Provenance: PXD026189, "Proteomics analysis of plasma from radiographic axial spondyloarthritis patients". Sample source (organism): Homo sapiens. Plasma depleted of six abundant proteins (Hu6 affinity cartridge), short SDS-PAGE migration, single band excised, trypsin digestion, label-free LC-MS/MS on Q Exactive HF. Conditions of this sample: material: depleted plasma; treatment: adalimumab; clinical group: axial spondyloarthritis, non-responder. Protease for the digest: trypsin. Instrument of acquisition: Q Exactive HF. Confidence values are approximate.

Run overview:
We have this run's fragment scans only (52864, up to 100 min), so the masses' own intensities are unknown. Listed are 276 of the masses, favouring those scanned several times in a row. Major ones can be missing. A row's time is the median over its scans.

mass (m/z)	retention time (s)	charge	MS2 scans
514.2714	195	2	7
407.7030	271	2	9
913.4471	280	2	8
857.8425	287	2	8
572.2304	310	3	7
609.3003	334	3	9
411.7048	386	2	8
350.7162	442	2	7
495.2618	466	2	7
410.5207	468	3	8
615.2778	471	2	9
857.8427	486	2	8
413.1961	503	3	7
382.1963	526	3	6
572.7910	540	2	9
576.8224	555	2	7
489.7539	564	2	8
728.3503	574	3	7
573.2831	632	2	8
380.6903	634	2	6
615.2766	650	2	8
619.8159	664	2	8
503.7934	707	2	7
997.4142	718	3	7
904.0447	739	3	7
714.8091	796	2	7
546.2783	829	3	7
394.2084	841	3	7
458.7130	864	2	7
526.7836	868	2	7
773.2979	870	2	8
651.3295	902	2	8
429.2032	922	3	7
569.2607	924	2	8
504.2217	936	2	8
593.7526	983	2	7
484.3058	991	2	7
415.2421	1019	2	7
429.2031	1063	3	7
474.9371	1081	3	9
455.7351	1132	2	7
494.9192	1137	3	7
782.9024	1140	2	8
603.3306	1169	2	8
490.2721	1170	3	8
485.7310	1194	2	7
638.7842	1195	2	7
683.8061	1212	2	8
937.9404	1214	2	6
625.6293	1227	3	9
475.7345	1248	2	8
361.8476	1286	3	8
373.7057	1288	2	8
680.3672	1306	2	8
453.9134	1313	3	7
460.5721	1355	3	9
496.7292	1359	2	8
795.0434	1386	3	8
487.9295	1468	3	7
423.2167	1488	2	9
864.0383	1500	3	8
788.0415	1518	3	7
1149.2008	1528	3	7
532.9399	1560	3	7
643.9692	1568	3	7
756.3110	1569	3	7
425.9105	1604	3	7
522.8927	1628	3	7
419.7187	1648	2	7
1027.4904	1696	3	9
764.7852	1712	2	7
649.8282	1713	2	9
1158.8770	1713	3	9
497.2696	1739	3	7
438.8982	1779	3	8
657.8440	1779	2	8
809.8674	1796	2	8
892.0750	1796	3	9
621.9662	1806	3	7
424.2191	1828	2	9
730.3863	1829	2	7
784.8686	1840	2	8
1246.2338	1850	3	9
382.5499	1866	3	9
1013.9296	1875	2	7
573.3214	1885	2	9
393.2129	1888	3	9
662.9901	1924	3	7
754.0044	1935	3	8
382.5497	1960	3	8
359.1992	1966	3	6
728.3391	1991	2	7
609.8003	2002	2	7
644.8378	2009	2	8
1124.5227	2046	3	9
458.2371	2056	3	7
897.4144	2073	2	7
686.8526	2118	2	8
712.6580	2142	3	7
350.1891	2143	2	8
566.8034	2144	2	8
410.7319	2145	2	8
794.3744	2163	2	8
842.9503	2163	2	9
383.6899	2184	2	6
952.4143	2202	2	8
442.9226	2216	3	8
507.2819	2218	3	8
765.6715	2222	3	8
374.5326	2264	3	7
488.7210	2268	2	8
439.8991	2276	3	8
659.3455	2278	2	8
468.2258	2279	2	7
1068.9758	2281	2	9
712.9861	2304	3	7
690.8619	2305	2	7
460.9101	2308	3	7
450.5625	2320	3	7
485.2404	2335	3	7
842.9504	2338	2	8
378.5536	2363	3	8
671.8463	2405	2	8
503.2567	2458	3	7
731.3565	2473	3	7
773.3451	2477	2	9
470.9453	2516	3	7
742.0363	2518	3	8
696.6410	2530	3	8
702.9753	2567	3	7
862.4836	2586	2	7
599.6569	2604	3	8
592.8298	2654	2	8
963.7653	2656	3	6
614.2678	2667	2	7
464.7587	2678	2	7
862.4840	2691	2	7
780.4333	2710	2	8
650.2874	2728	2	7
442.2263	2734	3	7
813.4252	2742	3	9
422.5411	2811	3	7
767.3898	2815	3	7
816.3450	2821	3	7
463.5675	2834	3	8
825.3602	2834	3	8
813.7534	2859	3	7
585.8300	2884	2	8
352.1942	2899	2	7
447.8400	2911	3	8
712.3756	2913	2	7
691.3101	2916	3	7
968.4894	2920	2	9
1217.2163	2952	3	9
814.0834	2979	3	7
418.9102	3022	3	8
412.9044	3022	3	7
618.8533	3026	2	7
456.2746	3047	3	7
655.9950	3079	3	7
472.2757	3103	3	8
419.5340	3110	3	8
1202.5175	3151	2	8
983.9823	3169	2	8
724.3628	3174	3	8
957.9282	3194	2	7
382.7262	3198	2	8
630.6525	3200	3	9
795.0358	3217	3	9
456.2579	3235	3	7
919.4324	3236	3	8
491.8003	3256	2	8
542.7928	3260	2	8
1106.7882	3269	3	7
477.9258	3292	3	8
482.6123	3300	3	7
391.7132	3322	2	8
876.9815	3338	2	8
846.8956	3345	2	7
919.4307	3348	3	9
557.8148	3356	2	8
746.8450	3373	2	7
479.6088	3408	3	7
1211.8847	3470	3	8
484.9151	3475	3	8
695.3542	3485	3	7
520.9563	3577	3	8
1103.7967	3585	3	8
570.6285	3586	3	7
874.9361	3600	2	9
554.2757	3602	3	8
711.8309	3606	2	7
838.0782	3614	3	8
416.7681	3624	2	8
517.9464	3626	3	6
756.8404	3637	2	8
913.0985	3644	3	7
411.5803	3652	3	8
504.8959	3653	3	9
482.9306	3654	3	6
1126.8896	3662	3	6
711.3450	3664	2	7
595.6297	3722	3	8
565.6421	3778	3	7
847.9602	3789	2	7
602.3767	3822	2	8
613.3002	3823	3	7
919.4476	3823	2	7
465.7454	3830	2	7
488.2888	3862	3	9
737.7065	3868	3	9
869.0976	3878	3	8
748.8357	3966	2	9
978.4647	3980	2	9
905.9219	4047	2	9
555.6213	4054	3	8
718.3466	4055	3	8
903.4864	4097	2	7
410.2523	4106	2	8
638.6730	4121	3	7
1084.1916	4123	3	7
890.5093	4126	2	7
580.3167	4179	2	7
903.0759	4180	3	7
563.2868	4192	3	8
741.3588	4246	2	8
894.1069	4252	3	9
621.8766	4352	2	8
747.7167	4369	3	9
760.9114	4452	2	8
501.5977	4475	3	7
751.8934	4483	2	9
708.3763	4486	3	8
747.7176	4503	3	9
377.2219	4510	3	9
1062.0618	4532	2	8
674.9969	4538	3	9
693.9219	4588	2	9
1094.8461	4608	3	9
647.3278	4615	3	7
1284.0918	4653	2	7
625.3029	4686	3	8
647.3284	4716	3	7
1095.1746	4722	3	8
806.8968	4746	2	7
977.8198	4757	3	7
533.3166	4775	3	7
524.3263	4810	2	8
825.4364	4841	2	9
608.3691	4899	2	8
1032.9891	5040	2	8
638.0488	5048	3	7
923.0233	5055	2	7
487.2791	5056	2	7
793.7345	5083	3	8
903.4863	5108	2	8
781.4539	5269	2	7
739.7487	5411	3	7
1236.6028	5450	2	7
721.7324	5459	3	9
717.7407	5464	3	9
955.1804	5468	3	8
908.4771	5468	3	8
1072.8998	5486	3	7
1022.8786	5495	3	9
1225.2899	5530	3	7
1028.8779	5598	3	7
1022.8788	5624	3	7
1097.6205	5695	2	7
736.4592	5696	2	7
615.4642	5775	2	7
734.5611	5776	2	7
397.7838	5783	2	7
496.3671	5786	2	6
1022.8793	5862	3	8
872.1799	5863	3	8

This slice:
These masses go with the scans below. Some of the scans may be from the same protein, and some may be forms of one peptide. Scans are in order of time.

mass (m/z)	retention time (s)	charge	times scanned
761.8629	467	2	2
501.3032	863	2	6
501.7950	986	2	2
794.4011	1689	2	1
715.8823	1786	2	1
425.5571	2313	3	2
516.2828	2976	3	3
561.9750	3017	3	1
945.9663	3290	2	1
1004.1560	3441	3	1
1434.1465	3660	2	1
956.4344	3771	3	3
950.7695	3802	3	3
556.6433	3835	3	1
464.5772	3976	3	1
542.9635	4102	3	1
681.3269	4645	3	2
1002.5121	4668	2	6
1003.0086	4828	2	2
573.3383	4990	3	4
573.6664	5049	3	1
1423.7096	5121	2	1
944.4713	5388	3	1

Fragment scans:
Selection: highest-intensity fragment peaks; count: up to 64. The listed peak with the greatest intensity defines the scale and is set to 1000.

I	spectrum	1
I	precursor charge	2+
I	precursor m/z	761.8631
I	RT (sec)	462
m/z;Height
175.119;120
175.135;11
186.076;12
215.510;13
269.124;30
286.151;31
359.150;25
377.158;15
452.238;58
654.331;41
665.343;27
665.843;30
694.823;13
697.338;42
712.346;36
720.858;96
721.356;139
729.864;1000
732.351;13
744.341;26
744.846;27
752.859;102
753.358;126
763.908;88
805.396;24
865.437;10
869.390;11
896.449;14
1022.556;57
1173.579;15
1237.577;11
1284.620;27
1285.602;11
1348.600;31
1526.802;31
Match: ERGHM(ox)LENHVER - 0.90
Source protein: Inter-alpha-trypsin inhibitor heavy chain H1 (ITIH1, P19827)
Fragment assignments:
* 729.864 = parent-64^2
* 753.358 = parent-17^2
* 175.119 = y1
* 752.859 = parent-18^2
* 697.338 = y11^2
* 654.331 = y5
* 286.151 = b2
* 1348.600 = b11
* 665.843 = y11-64^2+i
* 269.124 = b2-17
* 665.343 = y11-64^2
* 805.396 = b7-64
* 1173.579 = y10-64
* 896.449 = y7
* 1237.577 = y10
* 869.390 = b7

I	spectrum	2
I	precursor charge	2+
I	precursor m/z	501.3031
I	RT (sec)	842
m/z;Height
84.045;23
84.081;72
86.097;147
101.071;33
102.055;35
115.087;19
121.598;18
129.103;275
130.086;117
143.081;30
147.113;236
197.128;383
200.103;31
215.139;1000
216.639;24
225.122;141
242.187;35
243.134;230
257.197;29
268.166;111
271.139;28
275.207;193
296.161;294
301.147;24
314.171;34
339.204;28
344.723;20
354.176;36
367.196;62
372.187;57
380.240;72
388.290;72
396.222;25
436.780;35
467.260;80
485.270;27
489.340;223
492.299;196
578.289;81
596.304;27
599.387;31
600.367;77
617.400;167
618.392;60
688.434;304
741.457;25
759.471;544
Match: ELAAQTIKK - 0.99
Source protein: Inter-alpha-trypsin inhibitor heavy chain H1 (ITIH1, P19827)
Fragment assignments:
* 215.139 = a2
* 759.471 = y7
* 688.434 = y6
* 296.161 = b3-18
* 129.103 = y1-18
* 147.113 = y1
* 243.134 = b2
* 489.340 = y4
* 492.299 = parent-18^2
* 275.207 = y2
* 617.400 = y5
* 86.097 = immonium L/I
* 225.122 = b2-18
* 130.086 = y1-17
* 600.367 = y5-17
* 84.081 = immonium K-17
* 388.290 = y3
* 380.240 = y7^2
* 367.196 = b4-18
* 372.187 = internal AAQT
* 242.187 = internal IK
* 102.055 = a1
* 436.780 = y8^2
* 314.171 = b3
* 101.071 = immonium Q
* 200.103 = internal AQ
* 599.387 = y5-18
* 143.081 = internal AA
* 257.197 = y2-18
* 271.139 = internal AAQ
* 596.304 = b6-18
* 741.457 = y7-18
* 84.045 = immonium E-18
* 344.723 = y6^2
* 115.087 = internal AA-28

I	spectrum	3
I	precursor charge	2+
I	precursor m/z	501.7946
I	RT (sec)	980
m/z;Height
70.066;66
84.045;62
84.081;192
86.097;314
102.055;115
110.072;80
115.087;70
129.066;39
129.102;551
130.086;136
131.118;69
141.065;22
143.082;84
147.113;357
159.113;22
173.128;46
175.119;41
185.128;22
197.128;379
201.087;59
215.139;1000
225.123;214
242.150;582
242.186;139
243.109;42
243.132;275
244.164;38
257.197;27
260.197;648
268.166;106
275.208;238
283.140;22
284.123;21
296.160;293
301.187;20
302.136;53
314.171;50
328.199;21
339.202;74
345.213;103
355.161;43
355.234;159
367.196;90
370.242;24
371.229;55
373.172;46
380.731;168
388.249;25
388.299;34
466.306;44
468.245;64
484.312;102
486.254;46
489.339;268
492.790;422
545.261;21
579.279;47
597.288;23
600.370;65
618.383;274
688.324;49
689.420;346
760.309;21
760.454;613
Against scan 2, this peptide measures about 0.98 Da heavier. The peaks in common include that scan's b2, b3, y1, y2 and y4. Shifted by that mass, divided by the ion's charge: scan 2's y5 to 618.383, y6 to 689.420, y6^2 to 345.213, y7 to 760.454, y7^2 to 380.731.
Match: ELAAQ(deam)TIKK - 0.99
Source protein: Inter-alpha-trypsin inhibitor heavy chain H1 (ITIH1, P19827)
Fragment assignments:
* 215.139 = a2
* 760.454 = y7
* 129.102 = y1-18
* 492.790 = parent-18^2
* 147.113 = y1
* 689.420 = y6
* 86.097 = immonium L/I
* 296.160 = b3-18
* 243.132 = b2
* 618.383 = y5
* 489.339 = y4
* 275.208 = y2
* 225.123 = b2-18
* 84.081 = immonium K-17
* 380.731 = y7^2
* 242.186 = internal IK
* 130.086 = y1-17
* 102.055 = a1
* 345.213 = y6^2
* 367.196 = b4-18
* 143.082 = internal AA
* 115.087 = internal AA-28
* 600.370 = y5-18
* 84.045 = immonium E-18
* 201.087 = internal AQ(deam)
* 302.136 = internal AQ(deam)T
* 314.171 = b3
* 373.172 = internal AAQ(deam)T
* 257.197 = y2-18
* 597.288 = b6-18
* 185.128 = internal LA
* 284.123 = internal AQ(deam)T-18

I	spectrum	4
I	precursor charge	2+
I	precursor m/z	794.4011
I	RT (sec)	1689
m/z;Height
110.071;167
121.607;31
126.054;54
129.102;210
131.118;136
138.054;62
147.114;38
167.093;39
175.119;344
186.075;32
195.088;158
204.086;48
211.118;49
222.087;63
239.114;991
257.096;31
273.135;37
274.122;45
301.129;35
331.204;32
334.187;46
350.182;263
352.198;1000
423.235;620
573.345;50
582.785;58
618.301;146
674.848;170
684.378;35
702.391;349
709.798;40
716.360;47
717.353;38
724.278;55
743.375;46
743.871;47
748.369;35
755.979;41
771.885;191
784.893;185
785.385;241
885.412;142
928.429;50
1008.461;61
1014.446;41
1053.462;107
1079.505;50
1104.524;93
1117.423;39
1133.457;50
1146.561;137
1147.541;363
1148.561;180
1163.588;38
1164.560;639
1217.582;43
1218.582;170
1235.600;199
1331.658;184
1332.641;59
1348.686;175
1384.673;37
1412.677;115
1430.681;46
Match: THLM(ox)EDVTANKRR isolated at M+1 - 0.35; else other - 0.65
Source protein: Dynein axonemal heavy chain 5 (DNAH5, Q8TE73), if the peptide is right
Fragment assignments:
* 352.198 = b3
* 239.114 = b2
* 175.119 = y1
* 785.385 = parent-17^2
* 1235.600 = y10
* 784.893 = parent-18^2
* 1331.658 = y11-17
* 1348.686 = y11
* 1218.582 = y10-17
* 674.848 = y11^2
* 110.071 = immonium H
* 618.301 = y10^2
* 1412.677 = b12
* 573.345 = y4
* 211.118 = a2
* 743.871 = y12^2+i
* 743.375 = y12^2
* 334.187 = b3-18
* 1217.582 = y10-18
* 1014.446 = b9

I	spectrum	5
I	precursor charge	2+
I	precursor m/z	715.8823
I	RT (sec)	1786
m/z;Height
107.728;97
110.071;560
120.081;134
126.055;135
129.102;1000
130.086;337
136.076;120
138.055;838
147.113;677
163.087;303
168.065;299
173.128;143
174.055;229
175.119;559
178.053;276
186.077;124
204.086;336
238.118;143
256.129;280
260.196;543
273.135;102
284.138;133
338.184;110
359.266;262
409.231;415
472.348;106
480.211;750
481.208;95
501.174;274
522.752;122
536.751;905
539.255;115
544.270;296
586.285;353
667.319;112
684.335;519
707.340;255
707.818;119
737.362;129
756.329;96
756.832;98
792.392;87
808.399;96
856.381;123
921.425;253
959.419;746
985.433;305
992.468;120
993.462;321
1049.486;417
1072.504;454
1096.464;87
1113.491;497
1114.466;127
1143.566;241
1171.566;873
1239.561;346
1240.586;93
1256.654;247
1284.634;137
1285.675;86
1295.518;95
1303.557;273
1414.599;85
Match: RNHMQYEIVIK - 0.99
Source protein: Inter-alpha-trypsin inhibitor heavy chain H1 (ITIH1, P19827)
Fragment assignments:
* 129.102 = y1-18
* 536.751 = b8^2
* 1171.566 = b9
* 480.211 = b7^2
* 959.419 = b7
* 147.113 = y1
* 110.071 = immonium H
* 260.196 = y2
* 1072.504 = b8
* 586.285 = b9^2
* 130.086 = y1-17
* 359.266 = y3
* 1256.654 = y10-18
* 1143.566 = y9-17
* 1284.634 = b10
* 136.076 = immonium Y
* 539.255 = b4
* 667.319 = b5
* 472.348 = y4

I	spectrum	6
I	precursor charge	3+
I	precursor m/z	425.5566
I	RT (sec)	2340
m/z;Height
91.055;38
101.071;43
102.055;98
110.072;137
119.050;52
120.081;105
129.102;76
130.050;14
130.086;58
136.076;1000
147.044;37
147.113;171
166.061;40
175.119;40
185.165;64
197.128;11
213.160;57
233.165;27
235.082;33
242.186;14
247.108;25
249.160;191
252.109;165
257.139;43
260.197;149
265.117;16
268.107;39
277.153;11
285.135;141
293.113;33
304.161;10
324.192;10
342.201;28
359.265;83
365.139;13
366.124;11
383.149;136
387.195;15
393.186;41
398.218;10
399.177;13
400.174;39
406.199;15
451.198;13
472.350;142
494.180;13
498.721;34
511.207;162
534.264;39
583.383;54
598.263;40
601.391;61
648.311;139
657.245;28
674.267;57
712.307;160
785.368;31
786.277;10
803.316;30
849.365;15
Relative to scan 5, this peptide measures about 156.10 Da lighter. Shared peaks include scan 5's y1, y2, y3 and y4. Shifted by that mass: scan 5's b4 to 383.149 (b3 here), b5 to 511.207 (b4 here), b7 to 803.316 (b6 here).
Match: NHMQYEIVIK - 0.99
Source protein: Inter-alpha-trypsin inhibitor heavy chain H1 (ITIH1, P19827)
Fragment assignments:
* 136.076 = immonium Y
* 147.113 = y1
* 252.109 = b2
* 511.207 = b4
* 260.197 = y2
* 472.350 = y4
* 110.072 = immonium H
* 383.149 = b3
* 102.055 = immonium E
* 359.265 = y3
* 129.102 = y1-18
* 185.165 = internal IV-28
* 601.391 = y5
* 130.086 = y1-17
* 213.160 = internal IV
* 674.267 = b5
* 583.383 = y5-18
* 101.071 = immonium Q
* 293.113 = internal YE
* 235.082 = b2-17
* 803.316 = b6
* 342.201 = internal EIV
* 657.245 = b5-17
* 265.117 = internal YE-28
* 406.199 = internal YEI
* 242.186 = y2-18
* 365.139 = b3-18
* 494.180 = b4-17
* 366.124 = b3-17
* 324.192 = internal EIV-18
Further peaks fit a co-eluting peptide: YIFHNFM(ox)ER (3+), giving y1 175.119, b2 277.153, y2 304.161, y3 451.198, y4 598.263, y5 712.307, y6 849.365

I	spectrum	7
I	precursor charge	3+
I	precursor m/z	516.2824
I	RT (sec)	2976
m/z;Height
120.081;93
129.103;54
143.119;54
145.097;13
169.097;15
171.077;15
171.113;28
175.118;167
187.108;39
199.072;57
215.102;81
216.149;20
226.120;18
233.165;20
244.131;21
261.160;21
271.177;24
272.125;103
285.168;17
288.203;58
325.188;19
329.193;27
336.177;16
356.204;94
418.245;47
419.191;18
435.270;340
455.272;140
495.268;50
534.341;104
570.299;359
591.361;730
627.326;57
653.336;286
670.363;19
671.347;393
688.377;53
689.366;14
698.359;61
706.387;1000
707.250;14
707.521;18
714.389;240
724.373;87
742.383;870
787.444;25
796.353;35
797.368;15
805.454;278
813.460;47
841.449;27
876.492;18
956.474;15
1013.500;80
Match: RQAVDTAVDGVFIR - 0.99
Source protein: Inter-alpha-trypsin inhibitor heavy chain H1 (ITIH1, P19827)
Fragment assignments:
* 706.387 = y6
* 742.383 = b7
* 591.361 = y5
* 671.347 = b6
* 570.299 = b5
* 435.270 = y3
* 653.336 = b6-18
* 805.454 = y7
* 714.389 = a7
* 175.118 = y1
* 455.272 = b4
* 534.341 = y4
* 272.125 = internal VDG
* 356.204 = b3
* 120.081 = immonium F
* 724.373 = b7-18
* 215.102 = internal VD
* 1013.500 = b10
* 288.203 = y2
* 143.119 = internal AV-28
* 688.377 = y6-18
* 813.460 = a8
* 418.245 = y3-17
* 187.108 = internal VD-28
* 171.113 = internal AV
* 841.449 = b8
* 787.444 = y7-18
* 271.177 = y2-17
* 261.160 = internal FI
* 233.165 = internal FI-28
* 876.492 = y8
* 419.191 = internal DGVF
* 285.168 = b2
* 336.177 = b6^2
* 956.474 = b9
* 689.366 = y6-17

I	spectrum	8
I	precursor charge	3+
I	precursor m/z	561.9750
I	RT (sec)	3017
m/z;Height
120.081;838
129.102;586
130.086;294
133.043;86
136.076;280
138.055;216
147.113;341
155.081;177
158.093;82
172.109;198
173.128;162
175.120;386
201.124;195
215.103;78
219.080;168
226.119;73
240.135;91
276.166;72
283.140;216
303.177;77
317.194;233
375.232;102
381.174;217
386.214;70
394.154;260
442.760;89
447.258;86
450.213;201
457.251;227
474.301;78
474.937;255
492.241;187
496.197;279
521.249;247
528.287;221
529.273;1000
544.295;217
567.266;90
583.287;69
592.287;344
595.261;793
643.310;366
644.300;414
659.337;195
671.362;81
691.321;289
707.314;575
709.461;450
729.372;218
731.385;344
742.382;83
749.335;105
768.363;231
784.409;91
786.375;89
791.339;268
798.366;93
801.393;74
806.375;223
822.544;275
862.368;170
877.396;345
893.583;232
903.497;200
Match: KPLIGTVLAM(ox)DPDAAR - 0.90
Source protein: Cadherin-5 (CDH5, P33151)
Fragment assignments:
* 529.273 = y5
* 709.461 = b7
* 644.300 = y6
* 175.120 = y1
* 822.544 = b8
* 791.339 = y7
* 317.194 = y3
* 893.583 = b9
* 862.368 = y8
* 158.093 = y1-17
Further peaks fit a co-eluting peptide: DWHGVPGQVDAAM(ox)AGR (3+), giving y3 303.177, y4 450.213, b4 496.197, y5 521.249, y6 592.287, b5 595.261, y7 707.314, b7 749.335, b8 877.396

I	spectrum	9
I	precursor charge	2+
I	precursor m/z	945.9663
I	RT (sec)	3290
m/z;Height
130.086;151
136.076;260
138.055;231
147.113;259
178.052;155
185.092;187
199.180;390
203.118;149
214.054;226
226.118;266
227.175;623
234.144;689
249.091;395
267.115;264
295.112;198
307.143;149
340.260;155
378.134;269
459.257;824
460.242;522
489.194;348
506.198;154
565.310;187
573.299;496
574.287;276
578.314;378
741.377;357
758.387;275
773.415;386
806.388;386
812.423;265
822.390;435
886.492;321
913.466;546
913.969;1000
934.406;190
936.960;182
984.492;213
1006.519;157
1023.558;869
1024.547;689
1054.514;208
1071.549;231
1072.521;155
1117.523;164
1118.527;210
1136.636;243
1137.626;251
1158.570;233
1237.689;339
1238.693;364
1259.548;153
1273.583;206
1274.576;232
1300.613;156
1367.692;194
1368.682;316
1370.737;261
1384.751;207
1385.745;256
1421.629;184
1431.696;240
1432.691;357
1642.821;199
Match: TM(ox)EQ(deam)FTIHLTVNPQSK - 0.60; else TM(ox)EQFTIHLTVNPQSK isolated at M+1 - 0.10; else other - 0.30
The extra dalton could be deamidation or an isotope peak.
Source protein: Inter-alpha-trypsin inhibitor heavy chain H1 (ITIH1, P19827), if the peptide is right
Fragment assignments, taking the likeliest candidate:
* 913.969 = parent-64^2
* 1023.558 = y9
* 459.257 = y4
* 234.144 = y2
* 573.299 = y5
* 249.091 = b2
* 773.415 = y7
* 1238.693 = y11+i
* 1432.691 = b12
* 1237.689 = y11
* 886.492 = y8
* 1368.682 = b12-64
* 378.134 = b3
* 147.113 = y1
* 1385.745 = y12+i
* 1136.636 = y10
* 1118.527 = b9
* 1054.514 = b9-64
* 1384.751 = y12
* 185.092 = b2-64
* 936.960 = parent-18^2
* 1006.519 = y9-17
* 1300.613 = b11-18
* 130.086 = y1-17

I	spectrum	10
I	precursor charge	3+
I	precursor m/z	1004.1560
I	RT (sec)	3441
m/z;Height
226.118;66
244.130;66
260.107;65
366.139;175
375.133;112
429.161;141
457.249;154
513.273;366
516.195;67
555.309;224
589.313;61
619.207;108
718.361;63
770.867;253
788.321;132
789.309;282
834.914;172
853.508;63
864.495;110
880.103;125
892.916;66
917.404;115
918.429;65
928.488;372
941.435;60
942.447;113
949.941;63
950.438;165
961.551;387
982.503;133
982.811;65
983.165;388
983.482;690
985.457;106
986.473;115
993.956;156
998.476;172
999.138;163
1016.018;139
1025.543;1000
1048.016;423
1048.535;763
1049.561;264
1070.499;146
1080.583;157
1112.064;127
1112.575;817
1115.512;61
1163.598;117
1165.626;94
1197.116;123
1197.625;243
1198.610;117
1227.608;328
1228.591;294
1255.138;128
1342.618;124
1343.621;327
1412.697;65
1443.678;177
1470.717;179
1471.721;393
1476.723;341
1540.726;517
Match: GMADQDGLKPTIDKPSEDSPPLEM(ox)LGPR - 0.99
Source protein: Inter-alpha-trypsin inhibitor heavy chain H1 (ITIH1, P19827)
Fragment assignments:
* 1025.543 = y9
* 1112.575 = y10
* 1540.726 = y14
* 1048.016 = y19^2
* 928.488 = y8
* 513.273 = y9^2
* 1476.723 = y14-64
* 1227.608 = b12
* 770.867 = y14^2
* 1197.625 = y22^2+i
* 555.309 = internal PTIDK
* 1470.717 = b14
* 1443.678 = y13
* 834.914 = y15^2
* 998.476 = parent-17^3
* 429.161 = internal PSED
* 1016.018 = y19-64^2
* 788.321 = b8
* 1112.064 = y20^2
* 1342.618 = b13
* 1197.116 = y22^2
* 1163.598 = y11-64
* 375.133 = b4
* 864.495 = y8-64
* 516.195 = internal PSEDS
* 244.130 = internal DK
* 260.107 = b3
* 949.941 = b18^2
* 718.361 = y6
* 589.313 = y5
* 941.435 = b18-17^2

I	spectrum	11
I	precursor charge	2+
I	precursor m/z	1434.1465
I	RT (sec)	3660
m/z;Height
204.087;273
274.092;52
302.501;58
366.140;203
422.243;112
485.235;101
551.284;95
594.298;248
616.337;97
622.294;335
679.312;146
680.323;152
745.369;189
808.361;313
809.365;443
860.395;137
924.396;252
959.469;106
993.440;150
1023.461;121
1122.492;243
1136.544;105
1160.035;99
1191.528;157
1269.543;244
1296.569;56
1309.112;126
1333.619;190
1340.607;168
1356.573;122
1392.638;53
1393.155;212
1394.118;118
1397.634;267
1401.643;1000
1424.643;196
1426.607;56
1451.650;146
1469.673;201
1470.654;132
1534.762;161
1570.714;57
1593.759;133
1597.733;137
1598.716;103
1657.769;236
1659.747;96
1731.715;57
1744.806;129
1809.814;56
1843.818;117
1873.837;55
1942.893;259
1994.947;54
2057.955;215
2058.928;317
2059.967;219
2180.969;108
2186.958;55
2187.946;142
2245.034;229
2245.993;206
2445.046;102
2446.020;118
Match: ADVQAHGEGQEFSITC(cam)LVDEEEM(ox)KK isolated at M+1 - 0.99
Source protein: Inter-alpha-trypsin inhibitor heavy chain H1 (ITIH1, P19827)
Fragment assignments:
* 1401.643 = parent-64^2
* 809.365 = y6
* 622.294 = b6
* 2058.928 = y17
* 808.361 = b8
* 1397.634 = y11
* 1942.893 = b18
* 924.396 = y7
* 594.298 = a6
* 1269.543 = b12
* 1122.492 = b11
* 1469.673 = b14
* 1424.643 = parent-18^2
* 1333.619 = y11-64
* 745.369 = y6-64
* 1340.607 = y23^2
* 1191.528 = y20^2
* 680.323 = y5
* 993.440 = b10
* 1451.650 = b14-18
* 679.312 = b7
* 2187.946 = y18
* 860.395 = y7-64
* 1597.733 = y13
* 1744.806 = y14
* 1356.573 = b13
* 1023.461 = y8
* 1843.818 = b17
* 422.243 = y3
* 959.469 = y8-64
* 1136.544 = y9
* 2445.046 = b22
* 485.235 = b5
* 551.284 = y4
* 1570.714 = b15
* 1296.569 = y10
* 1873.837 = y15
* 2186.958 = b20

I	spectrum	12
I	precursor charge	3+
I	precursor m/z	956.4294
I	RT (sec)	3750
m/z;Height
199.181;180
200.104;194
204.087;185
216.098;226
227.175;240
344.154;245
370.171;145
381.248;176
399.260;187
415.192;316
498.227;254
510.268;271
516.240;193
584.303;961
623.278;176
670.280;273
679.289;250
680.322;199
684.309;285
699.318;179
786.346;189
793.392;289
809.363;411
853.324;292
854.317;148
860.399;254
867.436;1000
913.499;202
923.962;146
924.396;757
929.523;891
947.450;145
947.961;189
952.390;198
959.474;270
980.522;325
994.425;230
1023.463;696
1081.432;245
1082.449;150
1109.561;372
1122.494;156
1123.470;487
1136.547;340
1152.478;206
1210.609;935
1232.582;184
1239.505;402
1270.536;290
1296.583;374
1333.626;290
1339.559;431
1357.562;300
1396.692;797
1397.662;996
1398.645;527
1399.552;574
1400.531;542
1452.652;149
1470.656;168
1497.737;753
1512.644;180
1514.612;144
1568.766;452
Match: ADVQ(deam)AHGEGQEFSITC(cam)LVDEEEM(ox)KK - 0.80; else ADVQAHGEGQ(deam)EFSITC(cam)LVDEEEM(ox)KK - 0.10
Localization is not certain.
Source protein: Inter-alpha-trypsin inhibitor heavy chain H1 (ITIH1, P19827)
Fragment assignments, taking the likeliest candidate:
* 924.396 = y7
* 1023.463 = y8
* 1398.645 = y24^2
* 1123.470 = b11
* 1339.559 = b13-18
* 809.363 = y6
* 1296.583 = y10
* 1136.547 = y9
* 1357.562 = b13
* 1333.626 = y11-64
* 1270.536 = b12
* 670.280 = b13-18^2
* 959.474 = y8-64
* 860.399 = y7-64
* 679.289 = b13^2
* 994.425 = b10
* 680.322 = y5
* 786.346 = b15^2
* 1232.582 = y10-64
* 699.318 = y11^2
* 623.278 = b6
* 1470.656 = b14
* 1452.652 = b14-18

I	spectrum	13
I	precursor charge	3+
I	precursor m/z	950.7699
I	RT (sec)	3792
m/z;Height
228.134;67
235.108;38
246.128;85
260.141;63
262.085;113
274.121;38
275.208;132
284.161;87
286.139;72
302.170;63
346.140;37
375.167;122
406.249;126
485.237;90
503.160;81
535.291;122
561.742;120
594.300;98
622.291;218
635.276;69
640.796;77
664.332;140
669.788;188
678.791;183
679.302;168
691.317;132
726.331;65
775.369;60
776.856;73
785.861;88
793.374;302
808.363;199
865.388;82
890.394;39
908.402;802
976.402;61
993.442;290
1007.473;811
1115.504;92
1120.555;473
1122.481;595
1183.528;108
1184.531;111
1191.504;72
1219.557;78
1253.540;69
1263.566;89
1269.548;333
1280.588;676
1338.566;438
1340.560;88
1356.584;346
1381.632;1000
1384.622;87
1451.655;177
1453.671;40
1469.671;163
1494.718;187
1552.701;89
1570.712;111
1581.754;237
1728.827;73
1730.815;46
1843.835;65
Match: ADVQAHGEGQEFSITC(cam)LVDEEEMKK - 0.99
Source protein: Inter-alpha-trypsin inhibitor heavy chain H1 (ITIH1, P19827)
Fragment assignments:
* 1381.632 = y11
* 1007.473 = y8
* 908.402 = y7
* 1280.588 = y10
* 1122.481 = b11
* 1120.555 = y9
* 1338.566 = b13-18
* 1356.584 = b13
* 1269.548 = b12
* 793.374 = y6
* 993.442 = b10
* 1581.754 = y13
* 622.291 = b6
* 808.363 = b8
* 669.788 = b13-18^2
* 1494.718 = y12
* 678.791 = b13^2
* 1451.655 = b14-18
* 1469.671 = b14
* 664.332 = y5
* 275.208 = y2
* 691.317 = y11^2
* 406.249 = y3
* 535.291 = y4
* 375.167 = internal ITC(cam)
* 561.742 = b11^2
* 262.085 = internal TC(cam)
* 1570.712 = b15
* 1183.528 = y20^2
* 594.300 = a6
* 485.237 = b5
* 1552.701 = b15-18
* 1263.566 = y10-17
* 785.861 = b15^2
* 284.161 = internal SIT-18
* 246.128 = internal C(cam)L-28
* 865.388 = b9
* 503.160 = internal DEEE
* 640.796 = y10^2
* 1728.827 = y14
* 776.856 = b15-18^2
* 286.139 = b3
* 635.276 = b12^2
* 228.134 = internal VQ
* 1843.835 = b17
* 726.331 = b14-18^2
* 302.170 = internal SIT
* 260.141 = internal MK
* 976.402 = b10-17
* 775.369 = y6-18
* 890.394 = y7-18
* 235.108 = internal FS
* 274.121 = internal C(cam)L

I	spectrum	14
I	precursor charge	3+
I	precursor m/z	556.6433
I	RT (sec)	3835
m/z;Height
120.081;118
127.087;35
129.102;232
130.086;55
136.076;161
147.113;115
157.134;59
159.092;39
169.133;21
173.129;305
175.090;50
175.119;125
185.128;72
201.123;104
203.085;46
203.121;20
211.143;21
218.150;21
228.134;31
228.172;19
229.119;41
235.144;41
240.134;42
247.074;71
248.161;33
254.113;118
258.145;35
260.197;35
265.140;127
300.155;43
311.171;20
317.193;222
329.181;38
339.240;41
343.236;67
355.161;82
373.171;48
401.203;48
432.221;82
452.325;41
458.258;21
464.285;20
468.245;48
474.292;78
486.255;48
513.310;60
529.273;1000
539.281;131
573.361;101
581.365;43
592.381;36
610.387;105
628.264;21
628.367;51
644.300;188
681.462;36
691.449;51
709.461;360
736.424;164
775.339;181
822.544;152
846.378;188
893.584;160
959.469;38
Relative to scan 8, the neutral mass is about 16.00 Da lighter. Shared peaks include scan 8's b7, b8, b9, y1, y3, y5 and y6. Shifted by that mass: scan 8's y7 to 775.339, y8 to 846.378.
Match: KPLIGTVLAMDPDAAR - 0.99
Source protein: Cadherin-5 (CDH5, P33151)
Fragment assignments:
* 529.273 = y5
* 709.461 = b7
* 173.129 = internal TV-28
* 317.193 = y3
* 644.300 = y6
* 846.378 = y8
* 775.339 = y7
* 893.584 = b9
* 822.544 = b8
* 265.140 = y5^2
* 175.119 = y1
* 610.387 = b6
* 201.123 = internal TV
* 355.161 = internal PDAA
* 432.221 = y4
* 185.128 = internal LA
* 247.074 = internal MD
* 157.134 = internal LA-28
* 691.449 = b7-18
* 175.090 = internal AM-28
* 203.085 = internal AM
* 581.365 = internal PLIGTV
* 240.134 = internal GTV-18
* 452.325 = b4
* 339.240 = b3
* 959.469 = y9
* 592.381 = b6-18
* 681.462 = a7
* 258.145 = internal GTV
* 211.143 = internal PL
* 218.150 = b4-17^2

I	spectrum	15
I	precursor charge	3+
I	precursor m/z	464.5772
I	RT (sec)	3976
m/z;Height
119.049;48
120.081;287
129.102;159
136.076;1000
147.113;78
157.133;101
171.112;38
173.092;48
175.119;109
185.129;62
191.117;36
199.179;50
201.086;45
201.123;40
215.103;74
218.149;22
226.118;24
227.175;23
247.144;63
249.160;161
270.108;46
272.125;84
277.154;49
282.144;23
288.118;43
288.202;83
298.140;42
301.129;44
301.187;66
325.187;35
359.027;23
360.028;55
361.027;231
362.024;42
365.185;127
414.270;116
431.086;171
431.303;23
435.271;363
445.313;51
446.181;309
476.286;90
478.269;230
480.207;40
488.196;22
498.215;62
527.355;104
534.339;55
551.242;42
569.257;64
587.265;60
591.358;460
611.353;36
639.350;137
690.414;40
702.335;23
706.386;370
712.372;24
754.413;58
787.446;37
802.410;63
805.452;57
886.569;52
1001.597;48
Compared with scan 7, this peptide measures about 155.12 Da lighter. Shared peaks include scan 7's y1, y2, y3, y4, y5, y6 and y7. Moved by the same mass: scan 7's b3 to 201.086 (b2 here), b7 to 587.265 (b6 here).
Match: Q(deam)AVDTAVDGVFIR - 0.99
Source protein: Inter-alpha-trypsin inhibitor heavy chain H1 (ITIH1, P19827)
Fragment assignments:
* 591.358 = y5
* 706.386 = y6
* 435.271 = y3
* 120.081 = immonium F
* 175.119 = y1
* 272.125 = internal VDG
* 288.202 = y2
* 569.257 = b6-18
* 498.215 = b5-18
* 587.265 = b6
* 805.452 = y7
* 534.339 = y4
* 173.092 = a2
* 270.108 = internal DTA-18
* 201.086 = b2
* 288.118 = internal DTA
* 787.446 = y7-18
* 282.144 = b3-18

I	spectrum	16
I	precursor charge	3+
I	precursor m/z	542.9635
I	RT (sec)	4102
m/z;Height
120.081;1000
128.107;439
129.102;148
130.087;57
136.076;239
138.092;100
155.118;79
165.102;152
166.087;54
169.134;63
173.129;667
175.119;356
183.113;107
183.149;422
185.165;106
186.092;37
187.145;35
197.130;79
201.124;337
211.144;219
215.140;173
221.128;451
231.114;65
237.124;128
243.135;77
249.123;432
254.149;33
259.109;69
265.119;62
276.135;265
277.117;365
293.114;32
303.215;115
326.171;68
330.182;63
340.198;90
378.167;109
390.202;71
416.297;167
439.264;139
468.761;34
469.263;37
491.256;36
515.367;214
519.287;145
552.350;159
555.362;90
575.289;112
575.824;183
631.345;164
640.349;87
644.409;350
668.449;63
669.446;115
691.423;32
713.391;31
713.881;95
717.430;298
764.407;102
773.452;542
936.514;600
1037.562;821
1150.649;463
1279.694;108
Match: VTFQ(deam)LTYEEVLKR - 0.99
Source protein: Inter-alpha-trypsin inhibitor heavy chain H1 (ITIH1, P19827)
Fragment assignments:
* 120.081 = immonium F
* 1037.562 = y8
* 173.129 = a2
* 936.514 = y7
* 773.452 = y6
* 1150.649 = y9
* 221.128 = internal TF-28
* 249.123 = internal TF
* 277.117 = internal FQ(deam)
* 175.119 = y1
* 644.409 = y5
* 201.124 = b2
* 136.076 = immonium Y
* 515.367 = y4
* 575.824 = y9^2
* 215.140 = internal LT
* 416.297 = y3
* 631.345 = y10-18^2
* 519.287 = y8^2
* 237.124 = internal TY-28
* 303.215 = y2
* 378.167 = internal TFQ(deam)
* 1279.694 = y10
* 183.113 = b2-18
* 764.407 = y12^2
* 713.881 = y11^2
* 640.349 = y10^2
* 197.130 = internal LT-18
* 243.135 = internal Q(deam)L
* 390.202 = internal FQ(deam)L
* 231.114 = internal TF-18
* 330.182 = b3-18
* 265.119 = internal TY
* 469.263 = y7^2+i
* 187.145 = internal LT-28
* 468.761 = y7^2
* 293.114 = internal YE

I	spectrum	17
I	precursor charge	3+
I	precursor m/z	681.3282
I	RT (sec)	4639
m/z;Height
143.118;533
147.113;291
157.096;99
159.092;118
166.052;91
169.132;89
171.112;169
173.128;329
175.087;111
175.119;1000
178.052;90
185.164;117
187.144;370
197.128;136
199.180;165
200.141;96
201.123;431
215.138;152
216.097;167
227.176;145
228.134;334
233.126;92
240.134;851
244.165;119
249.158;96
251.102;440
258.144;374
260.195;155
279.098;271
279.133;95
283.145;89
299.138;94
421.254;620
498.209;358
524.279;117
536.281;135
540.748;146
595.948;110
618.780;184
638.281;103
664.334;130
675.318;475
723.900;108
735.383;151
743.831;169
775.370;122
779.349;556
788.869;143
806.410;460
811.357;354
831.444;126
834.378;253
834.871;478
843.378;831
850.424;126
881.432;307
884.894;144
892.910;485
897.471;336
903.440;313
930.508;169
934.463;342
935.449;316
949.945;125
Match: GSLVQASEANLQAAQDFVR, carrying a potassium ion in place of a proton (+37.956 Da) at an undetermined site - 0.90
Source protein: Inter-alpha-trypsin inhibitor heavy chain H1 (ITIH1, P19827)
Fragment assignments:
* 175.119 = y1
* 240.134 = b3-18
* 843.378 = y15^2
* 421.254 = y3
* 779.349 = y14^2
* 892.910 = y16^2
* 834.871 = y15-17^2
* 675.318 = parent-18^3
* 806.410 = y7
* 201.123 = internal SL
* 258.144 = b3
* 934.463 = y8
* 228.134 = internal VQ
* 173.128 = internal SL-28
* 834.378 = y15-18^2
* 743.831 = y13^2
* 735.383 = y6
* 536.281 = y4
* 664.334 = y5
* 524.279 = y9^2

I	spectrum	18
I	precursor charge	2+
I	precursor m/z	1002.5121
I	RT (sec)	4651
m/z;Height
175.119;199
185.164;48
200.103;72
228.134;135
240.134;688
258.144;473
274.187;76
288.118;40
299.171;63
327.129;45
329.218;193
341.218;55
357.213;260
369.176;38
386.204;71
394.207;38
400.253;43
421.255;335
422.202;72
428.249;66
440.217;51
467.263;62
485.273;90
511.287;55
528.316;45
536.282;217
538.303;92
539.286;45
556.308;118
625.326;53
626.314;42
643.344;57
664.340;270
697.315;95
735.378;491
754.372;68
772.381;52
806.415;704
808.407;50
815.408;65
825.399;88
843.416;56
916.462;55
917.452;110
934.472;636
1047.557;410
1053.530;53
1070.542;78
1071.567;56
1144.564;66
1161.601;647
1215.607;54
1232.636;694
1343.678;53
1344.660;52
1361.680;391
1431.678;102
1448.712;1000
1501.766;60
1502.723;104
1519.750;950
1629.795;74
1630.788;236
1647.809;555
Against scan 17, this peptide measures about 37.95 Da lighter. Shared peaks include scan 17's b3, y1, y3, y4, y5, y6, y7 and y8.
Match: GSLVQASEANLQAAQDFVR - 0.99
Source protein: Inter-alpha-trypsin inhibitor heavy chain H1 (ITIH1, P19827)
Fragment assignments:
* 1448.712 = y13
* 1519.750 = y14
* 806.415 = y7
* 1232.636 = y11
* 240.134 = b3-18
* 1161.601 = y10
* 934.472 = y8
* 1647.809 = y15
* 735.378 = y6
* 258.144 = b3
* 1047.557 = y9
* 1361.680 = y12
* 421.255 = y3
* 664.340 = y5
* 357.213 = b4
* 1630.788 = y15-17
* 536.282 = y4
* 175.119 = y1
* 329.218 = a4
* 228.134 = internal VQ
* 556.308 = b6
* 917.452 = y8-17
* 1502.723 = y14-17
* 1431.678 = y13-17
* 538.303 = b6-18
* 485.273 = b5
* 1070.542 = b11
* 274.187 = y2
* 1629.795 = y15-18
* 200.103 = internal QA
* 386.204 = internal VQAS
* 754.372 = b8-18
* 1144.564 = y10-17
* 428.249 = internal SLVQ
* 815.408 = y15-18^2
* 299.171 = internal VQA
* 467.263 = b5-18
* 643.344 = b7
* 843.416 = b9
* 916.462 = y8-18
* 341.218 = internal LVQ
* 1215.607 = y11-17
* 1343.678 = y12-18
* 625.326 = b7-18
* 1053.530 = b11-17
* 772.381 = b8
* 1344.660 = y12-17
* 539.286 = b6-17
* 528.316 = a6
* 626.314 = b7-17
* 288.118 = internal ASE

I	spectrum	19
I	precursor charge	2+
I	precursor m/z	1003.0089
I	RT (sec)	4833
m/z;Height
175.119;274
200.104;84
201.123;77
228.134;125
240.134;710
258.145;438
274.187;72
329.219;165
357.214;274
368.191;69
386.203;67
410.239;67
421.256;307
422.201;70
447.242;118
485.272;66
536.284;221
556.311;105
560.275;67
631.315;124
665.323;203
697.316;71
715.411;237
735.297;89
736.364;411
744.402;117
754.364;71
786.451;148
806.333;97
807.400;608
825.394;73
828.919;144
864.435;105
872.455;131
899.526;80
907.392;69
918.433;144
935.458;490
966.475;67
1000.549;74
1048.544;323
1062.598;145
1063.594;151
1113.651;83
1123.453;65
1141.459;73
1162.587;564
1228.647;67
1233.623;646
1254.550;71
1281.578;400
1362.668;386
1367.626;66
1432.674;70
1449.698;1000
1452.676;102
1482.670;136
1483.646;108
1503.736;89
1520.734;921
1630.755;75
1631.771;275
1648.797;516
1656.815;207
Compared with scan 18, this peptide measures about 0.99 Da heavier. Shared peaks include that scan's b3, b4, b5, b6, y1, y2, y3 and y4. Shifted by that mass: scan 18's y5 to 665.323, y6 to 736.364, y7 to 807.400, y8 to 935.458, y9 to 1048.544.
Match: GSLVQASEANLQAAQ(deam)DFVR - 0.99
Source protein: Inter-alpha-trypsin inhibitor heavy chain H1 (ITIH1, P19827)
Fragment assignments:
* 1449.698 = y13
* 1520.734 = y14
* 240.134 = b3-18
* 1233.623 = y11
* 807.400 = y7
* 1162.587 = y10
* 1648.797 = y15
* 935.458 = y8
* 258.145 = b3
* 736.364 = y6
* 1362.668 = y12
* 1048.544 = y9
* 421.256 = y3
* 1631.771 = y15-17
* 357.214 = b4
* 175.119 = y1
* 536.284 = y4
* 665.323 = y5
* 329.219 = a4
* 918.433 = y8-17
* 228.134 = internal VQ
* 556.311 = b6
* 200.104 = internal QA
* 201.123 = internal SL
* 274.187 = y2
* 1432.674 = y13-17
* 386.203 = internal VQAS
* 485.272 = b5

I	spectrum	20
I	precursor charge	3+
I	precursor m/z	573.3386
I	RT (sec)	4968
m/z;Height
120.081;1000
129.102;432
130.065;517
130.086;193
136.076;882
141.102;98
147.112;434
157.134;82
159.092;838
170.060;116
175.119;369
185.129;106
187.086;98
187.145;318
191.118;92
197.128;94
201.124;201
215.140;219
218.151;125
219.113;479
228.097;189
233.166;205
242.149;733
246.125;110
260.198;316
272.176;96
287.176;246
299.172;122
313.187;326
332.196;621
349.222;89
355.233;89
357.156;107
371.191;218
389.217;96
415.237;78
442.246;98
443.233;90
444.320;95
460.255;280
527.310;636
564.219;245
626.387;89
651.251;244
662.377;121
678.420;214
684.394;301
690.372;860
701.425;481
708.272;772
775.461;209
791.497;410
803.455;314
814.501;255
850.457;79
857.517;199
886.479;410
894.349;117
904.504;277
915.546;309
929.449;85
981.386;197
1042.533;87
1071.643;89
Match: RLWAYLTIQELLAK - 0.99
Source protein: Inter-alpha-trypsin inhibitor heavy chain H1 (ITIH1, P19827)
Fragment assignments:
* 136.076 = immonium Y
* 690.372 = b5
* 159.092 = immonium W
* 527.310 = b4
* 701.425 = y6
* 147.112 = y1
* 129.102 = y1-18
* 886.479 = b7-18
* 803.455 = b6
* 915.546 = y8
* 684.394 = y6-17
* 904.504 = b7
* 814.501 = y7
* 371.191 = internal IQE
* 775.461 = a6
* 201.124 = y2-17
* 130.086 = y1-17
* 218.151 = y2
* 662.377 = a5
* 444.320 = y4

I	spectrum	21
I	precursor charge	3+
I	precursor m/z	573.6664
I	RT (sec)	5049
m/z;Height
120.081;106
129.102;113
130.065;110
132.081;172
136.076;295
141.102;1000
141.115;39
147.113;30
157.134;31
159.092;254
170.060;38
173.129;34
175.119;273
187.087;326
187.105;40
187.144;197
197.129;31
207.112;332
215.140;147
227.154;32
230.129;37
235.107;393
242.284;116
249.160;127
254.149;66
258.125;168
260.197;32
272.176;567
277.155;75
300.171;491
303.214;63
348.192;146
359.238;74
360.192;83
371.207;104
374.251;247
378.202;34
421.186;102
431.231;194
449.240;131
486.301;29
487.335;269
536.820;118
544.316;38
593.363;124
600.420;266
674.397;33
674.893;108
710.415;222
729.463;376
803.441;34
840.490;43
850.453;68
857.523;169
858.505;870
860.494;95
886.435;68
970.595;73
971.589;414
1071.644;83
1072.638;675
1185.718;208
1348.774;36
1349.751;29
Match: LWAYLTIQ(deam)ELLAKR - 0.98
Source protein: Inter-alpha-trypsin inhibitor heavy chain H1 (ITIH1, P19827)
Fragment assignments:
* 858.505 = y7
* 1072.638 = y9
* 272.176 = a2
* 300.171 = b2
* 971.589 = y8
* 235.107 = internal AY
* 729.463 = y6
* 207.112 = internal AY-28
* 136.076 = immonium Y
* 175.119 = y1
* 487.335 = y4
* 600.420 = y5
* 159.092 = immonium W
* 374.251 = y3
* 710.415 = y12^2
* 1185.718 = y10
* 187.144 = internal LT-28
* 258.125 = internal WA
* 215.140 = internal LT
* 348.192 = internal AYL
* 449.240 = internal AYLT
* 249.160 = internal YL-28
* 593.363 = y10^2
* 536.820 = y9^2
* 674.893 = y11^2
* 371.207 = b3
* 421.186 = internal WAY
* 360.192 = internal YLT-18
* 277.155 = internal YL
* 303.214 = y2
* 840.490 = y7-18
* 230.129 = internal WA-28
* 1348.774 = y11
* 378.202 = internal YLT
* 197.129 = internal LT-18
* 486.301 = y8^2

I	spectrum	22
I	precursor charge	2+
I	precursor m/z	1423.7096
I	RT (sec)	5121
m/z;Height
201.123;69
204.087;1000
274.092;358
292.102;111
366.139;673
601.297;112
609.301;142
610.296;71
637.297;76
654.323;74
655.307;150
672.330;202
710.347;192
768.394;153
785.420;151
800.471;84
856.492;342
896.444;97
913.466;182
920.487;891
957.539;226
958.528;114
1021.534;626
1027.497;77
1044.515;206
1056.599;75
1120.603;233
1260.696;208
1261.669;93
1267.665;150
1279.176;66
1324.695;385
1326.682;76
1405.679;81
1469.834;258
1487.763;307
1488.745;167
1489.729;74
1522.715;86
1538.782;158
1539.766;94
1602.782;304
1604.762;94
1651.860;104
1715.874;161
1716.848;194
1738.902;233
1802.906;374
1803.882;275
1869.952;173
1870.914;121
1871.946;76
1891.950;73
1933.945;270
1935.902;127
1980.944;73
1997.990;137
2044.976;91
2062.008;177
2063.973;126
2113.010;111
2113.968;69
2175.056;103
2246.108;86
Match: ANLSSQALQMSLDYGFVTPLTSM(ox)SIR - 0.99
Source protein: Inter-alpha-trypsin inhibitor heavy chain H1 (ITIH1, P19827)
Fragment assignments:
* 920.487 = y8
* 1021.534 = y9
* 1324.695 = y12
* 1802.906 = y16
* 856.492 = y8-64
* 1487.763 = y13
* 1602.782 = y14
* 1933.945 = y17
* 1738.902 = y16-64
* 1120.603 = y10
* 957.539 = y9-64
* 1260.696 = y12-64
* 1044.515 = b10
* 672.330 = b7
* 710.347 = y6
* 913.466 = b9
* 2062.008 = y18
* 1869.952 = y17-64
* 1715.874 = y15
* 1538.782 = y14-64
* 768.394 = b8-17
* 785.420 = b8
* 1267.665 = y11
* 655.307 = b7-17
* 609.301 = y5
* 1997.990 = y18-64
* 601.297 = b6
* 1651.860 = y15-64
* 2175.056 = y19
* 896.444 = b9-17
* 2044.976 = y18-17
* 2246.108 = y20
* 1522.715 = b14
* 1027.497 = b10-17
* 1056.599 = y10-64
* 654.323 = b7-18
* 201.123 = internal LS

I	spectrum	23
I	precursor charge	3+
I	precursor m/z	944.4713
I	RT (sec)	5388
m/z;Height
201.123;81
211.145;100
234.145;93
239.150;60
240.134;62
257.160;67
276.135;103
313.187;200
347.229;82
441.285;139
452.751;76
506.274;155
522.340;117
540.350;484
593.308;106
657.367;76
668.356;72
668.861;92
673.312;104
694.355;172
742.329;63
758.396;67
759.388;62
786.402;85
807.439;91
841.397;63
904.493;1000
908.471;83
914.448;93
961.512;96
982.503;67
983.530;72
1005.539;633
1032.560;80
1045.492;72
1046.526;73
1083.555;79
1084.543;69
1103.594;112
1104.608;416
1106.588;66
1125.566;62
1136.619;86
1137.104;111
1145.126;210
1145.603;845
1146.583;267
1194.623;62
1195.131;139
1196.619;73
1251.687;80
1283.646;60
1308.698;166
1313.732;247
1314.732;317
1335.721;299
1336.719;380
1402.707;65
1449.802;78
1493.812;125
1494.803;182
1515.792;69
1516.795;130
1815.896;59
Match: AN(deam)LSSQALQMSLDYGFVTPLTSMSIR - 0.50; else ANLSSQ(deam)ALQMSLDYGFVTPLTSMSIR - 0.40
Localization is not certain.
Source protein: Inter-alpha-trypsin inhibitor heavy chain H1 (ITIH1, P19827)
Fragment assignments, taking the likeliest candidate:
* 904.493 = y8
* 1005.539 = y9
* 1104.608 = y10
* 313.187 = internal QAL
* 694.355 = y6
* 1308.698 = y12
* 506.274 = y4
* 593.308 = y5
* 673.312 = b7
* 914.448 = b9
* 807.439 = y7
* 786.402 = b8
* 1251.687 = y11
* 452.751 = y8^2
* 1045.492 = b10

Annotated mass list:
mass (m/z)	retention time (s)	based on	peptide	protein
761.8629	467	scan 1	ERGHM(ox)LENHVER	ITIH1
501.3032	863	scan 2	ELAAQTIKK	ITIH1
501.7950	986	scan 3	ELAAQ(deam)TIKK	ITIH1
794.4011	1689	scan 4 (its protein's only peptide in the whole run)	THLM(ox)EDVTANKRR isolated at M+1 (only a guess)	DNAH5, if the peptide is right (rests on one peptide)
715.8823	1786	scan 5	RNHMQYEIVIK	ITIH1
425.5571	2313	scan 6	NHMQYEIVIK	ITIH1
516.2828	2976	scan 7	RQAVDTAVDGVFIR	ITIH1
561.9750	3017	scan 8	KPLIGTVLAM(ox)DPDAAR	CDH5
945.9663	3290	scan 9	TM(ox)EQ(deam)FTIHLTVNPQSK (uncertain)	ITIH1, if the peptide is right
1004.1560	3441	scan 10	GMADQDGLKPTIDKPSEDSPPLEM(ox)LGPR	ITIH1
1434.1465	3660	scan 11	ADVQAHGEGQEFSITC(cam)LVDEEEM(ox)KK isolated at M+1	ITIH1
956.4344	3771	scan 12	ADVQ(deam)AHGEGQEFSITC(cam)LVDEEEM(ox)KK (site uncertain)	ITIH1
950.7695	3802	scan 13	ADVQAHGEGQEFSITC(cam)LVDEEEMKK	ITIH1
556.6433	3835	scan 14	KPLIGTVLAMDPDAAR	CDH5
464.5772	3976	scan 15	Q(deam)AVDTAVDGVFIR	ITIH1
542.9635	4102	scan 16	VTFQ(deam)LTYEEVLKR	ITIH1
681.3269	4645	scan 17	GSLVQASEANLQAAQDFVR plus a potassium ion in place of a proton (+37.956 Da), site not determined	ITIH1
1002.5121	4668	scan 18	GSLVQASEANLQAAQDFVR	ITIH1
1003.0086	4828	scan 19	GSLVQASEANLQAAQ(deam)DFVR	ITIH1
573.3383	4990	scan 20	RLWAYLTIQELLAK	ITIH1
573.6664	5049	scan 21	LWAYLTIQ(deam)ELLAKR	ITIH1
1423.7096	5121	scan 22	ANLSSQALQMSLDYGFVTPLTSM(ox)SIR	ITIH1
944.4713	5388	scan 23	AN(deam)LSSQALQMSLDYGFVTPLTSMSIR (site uncertain)	ITIH1

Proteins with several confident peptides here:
- Scans 1, 2, 3, 5, 6, 7, 10, 11, 12, 13, 15, 16, 17, 18, 19, 20, 21, 22 and 23: 13 peptides of Inter-alpha-trypsin inhibitor heavy chain H1 (ITIH1, P19827). These scans cover residues 41-54, 158-180, 215-223, 342-360, 525-549, 553-578 and 587-640 of its 911 residues. Scan 9 may belong here too.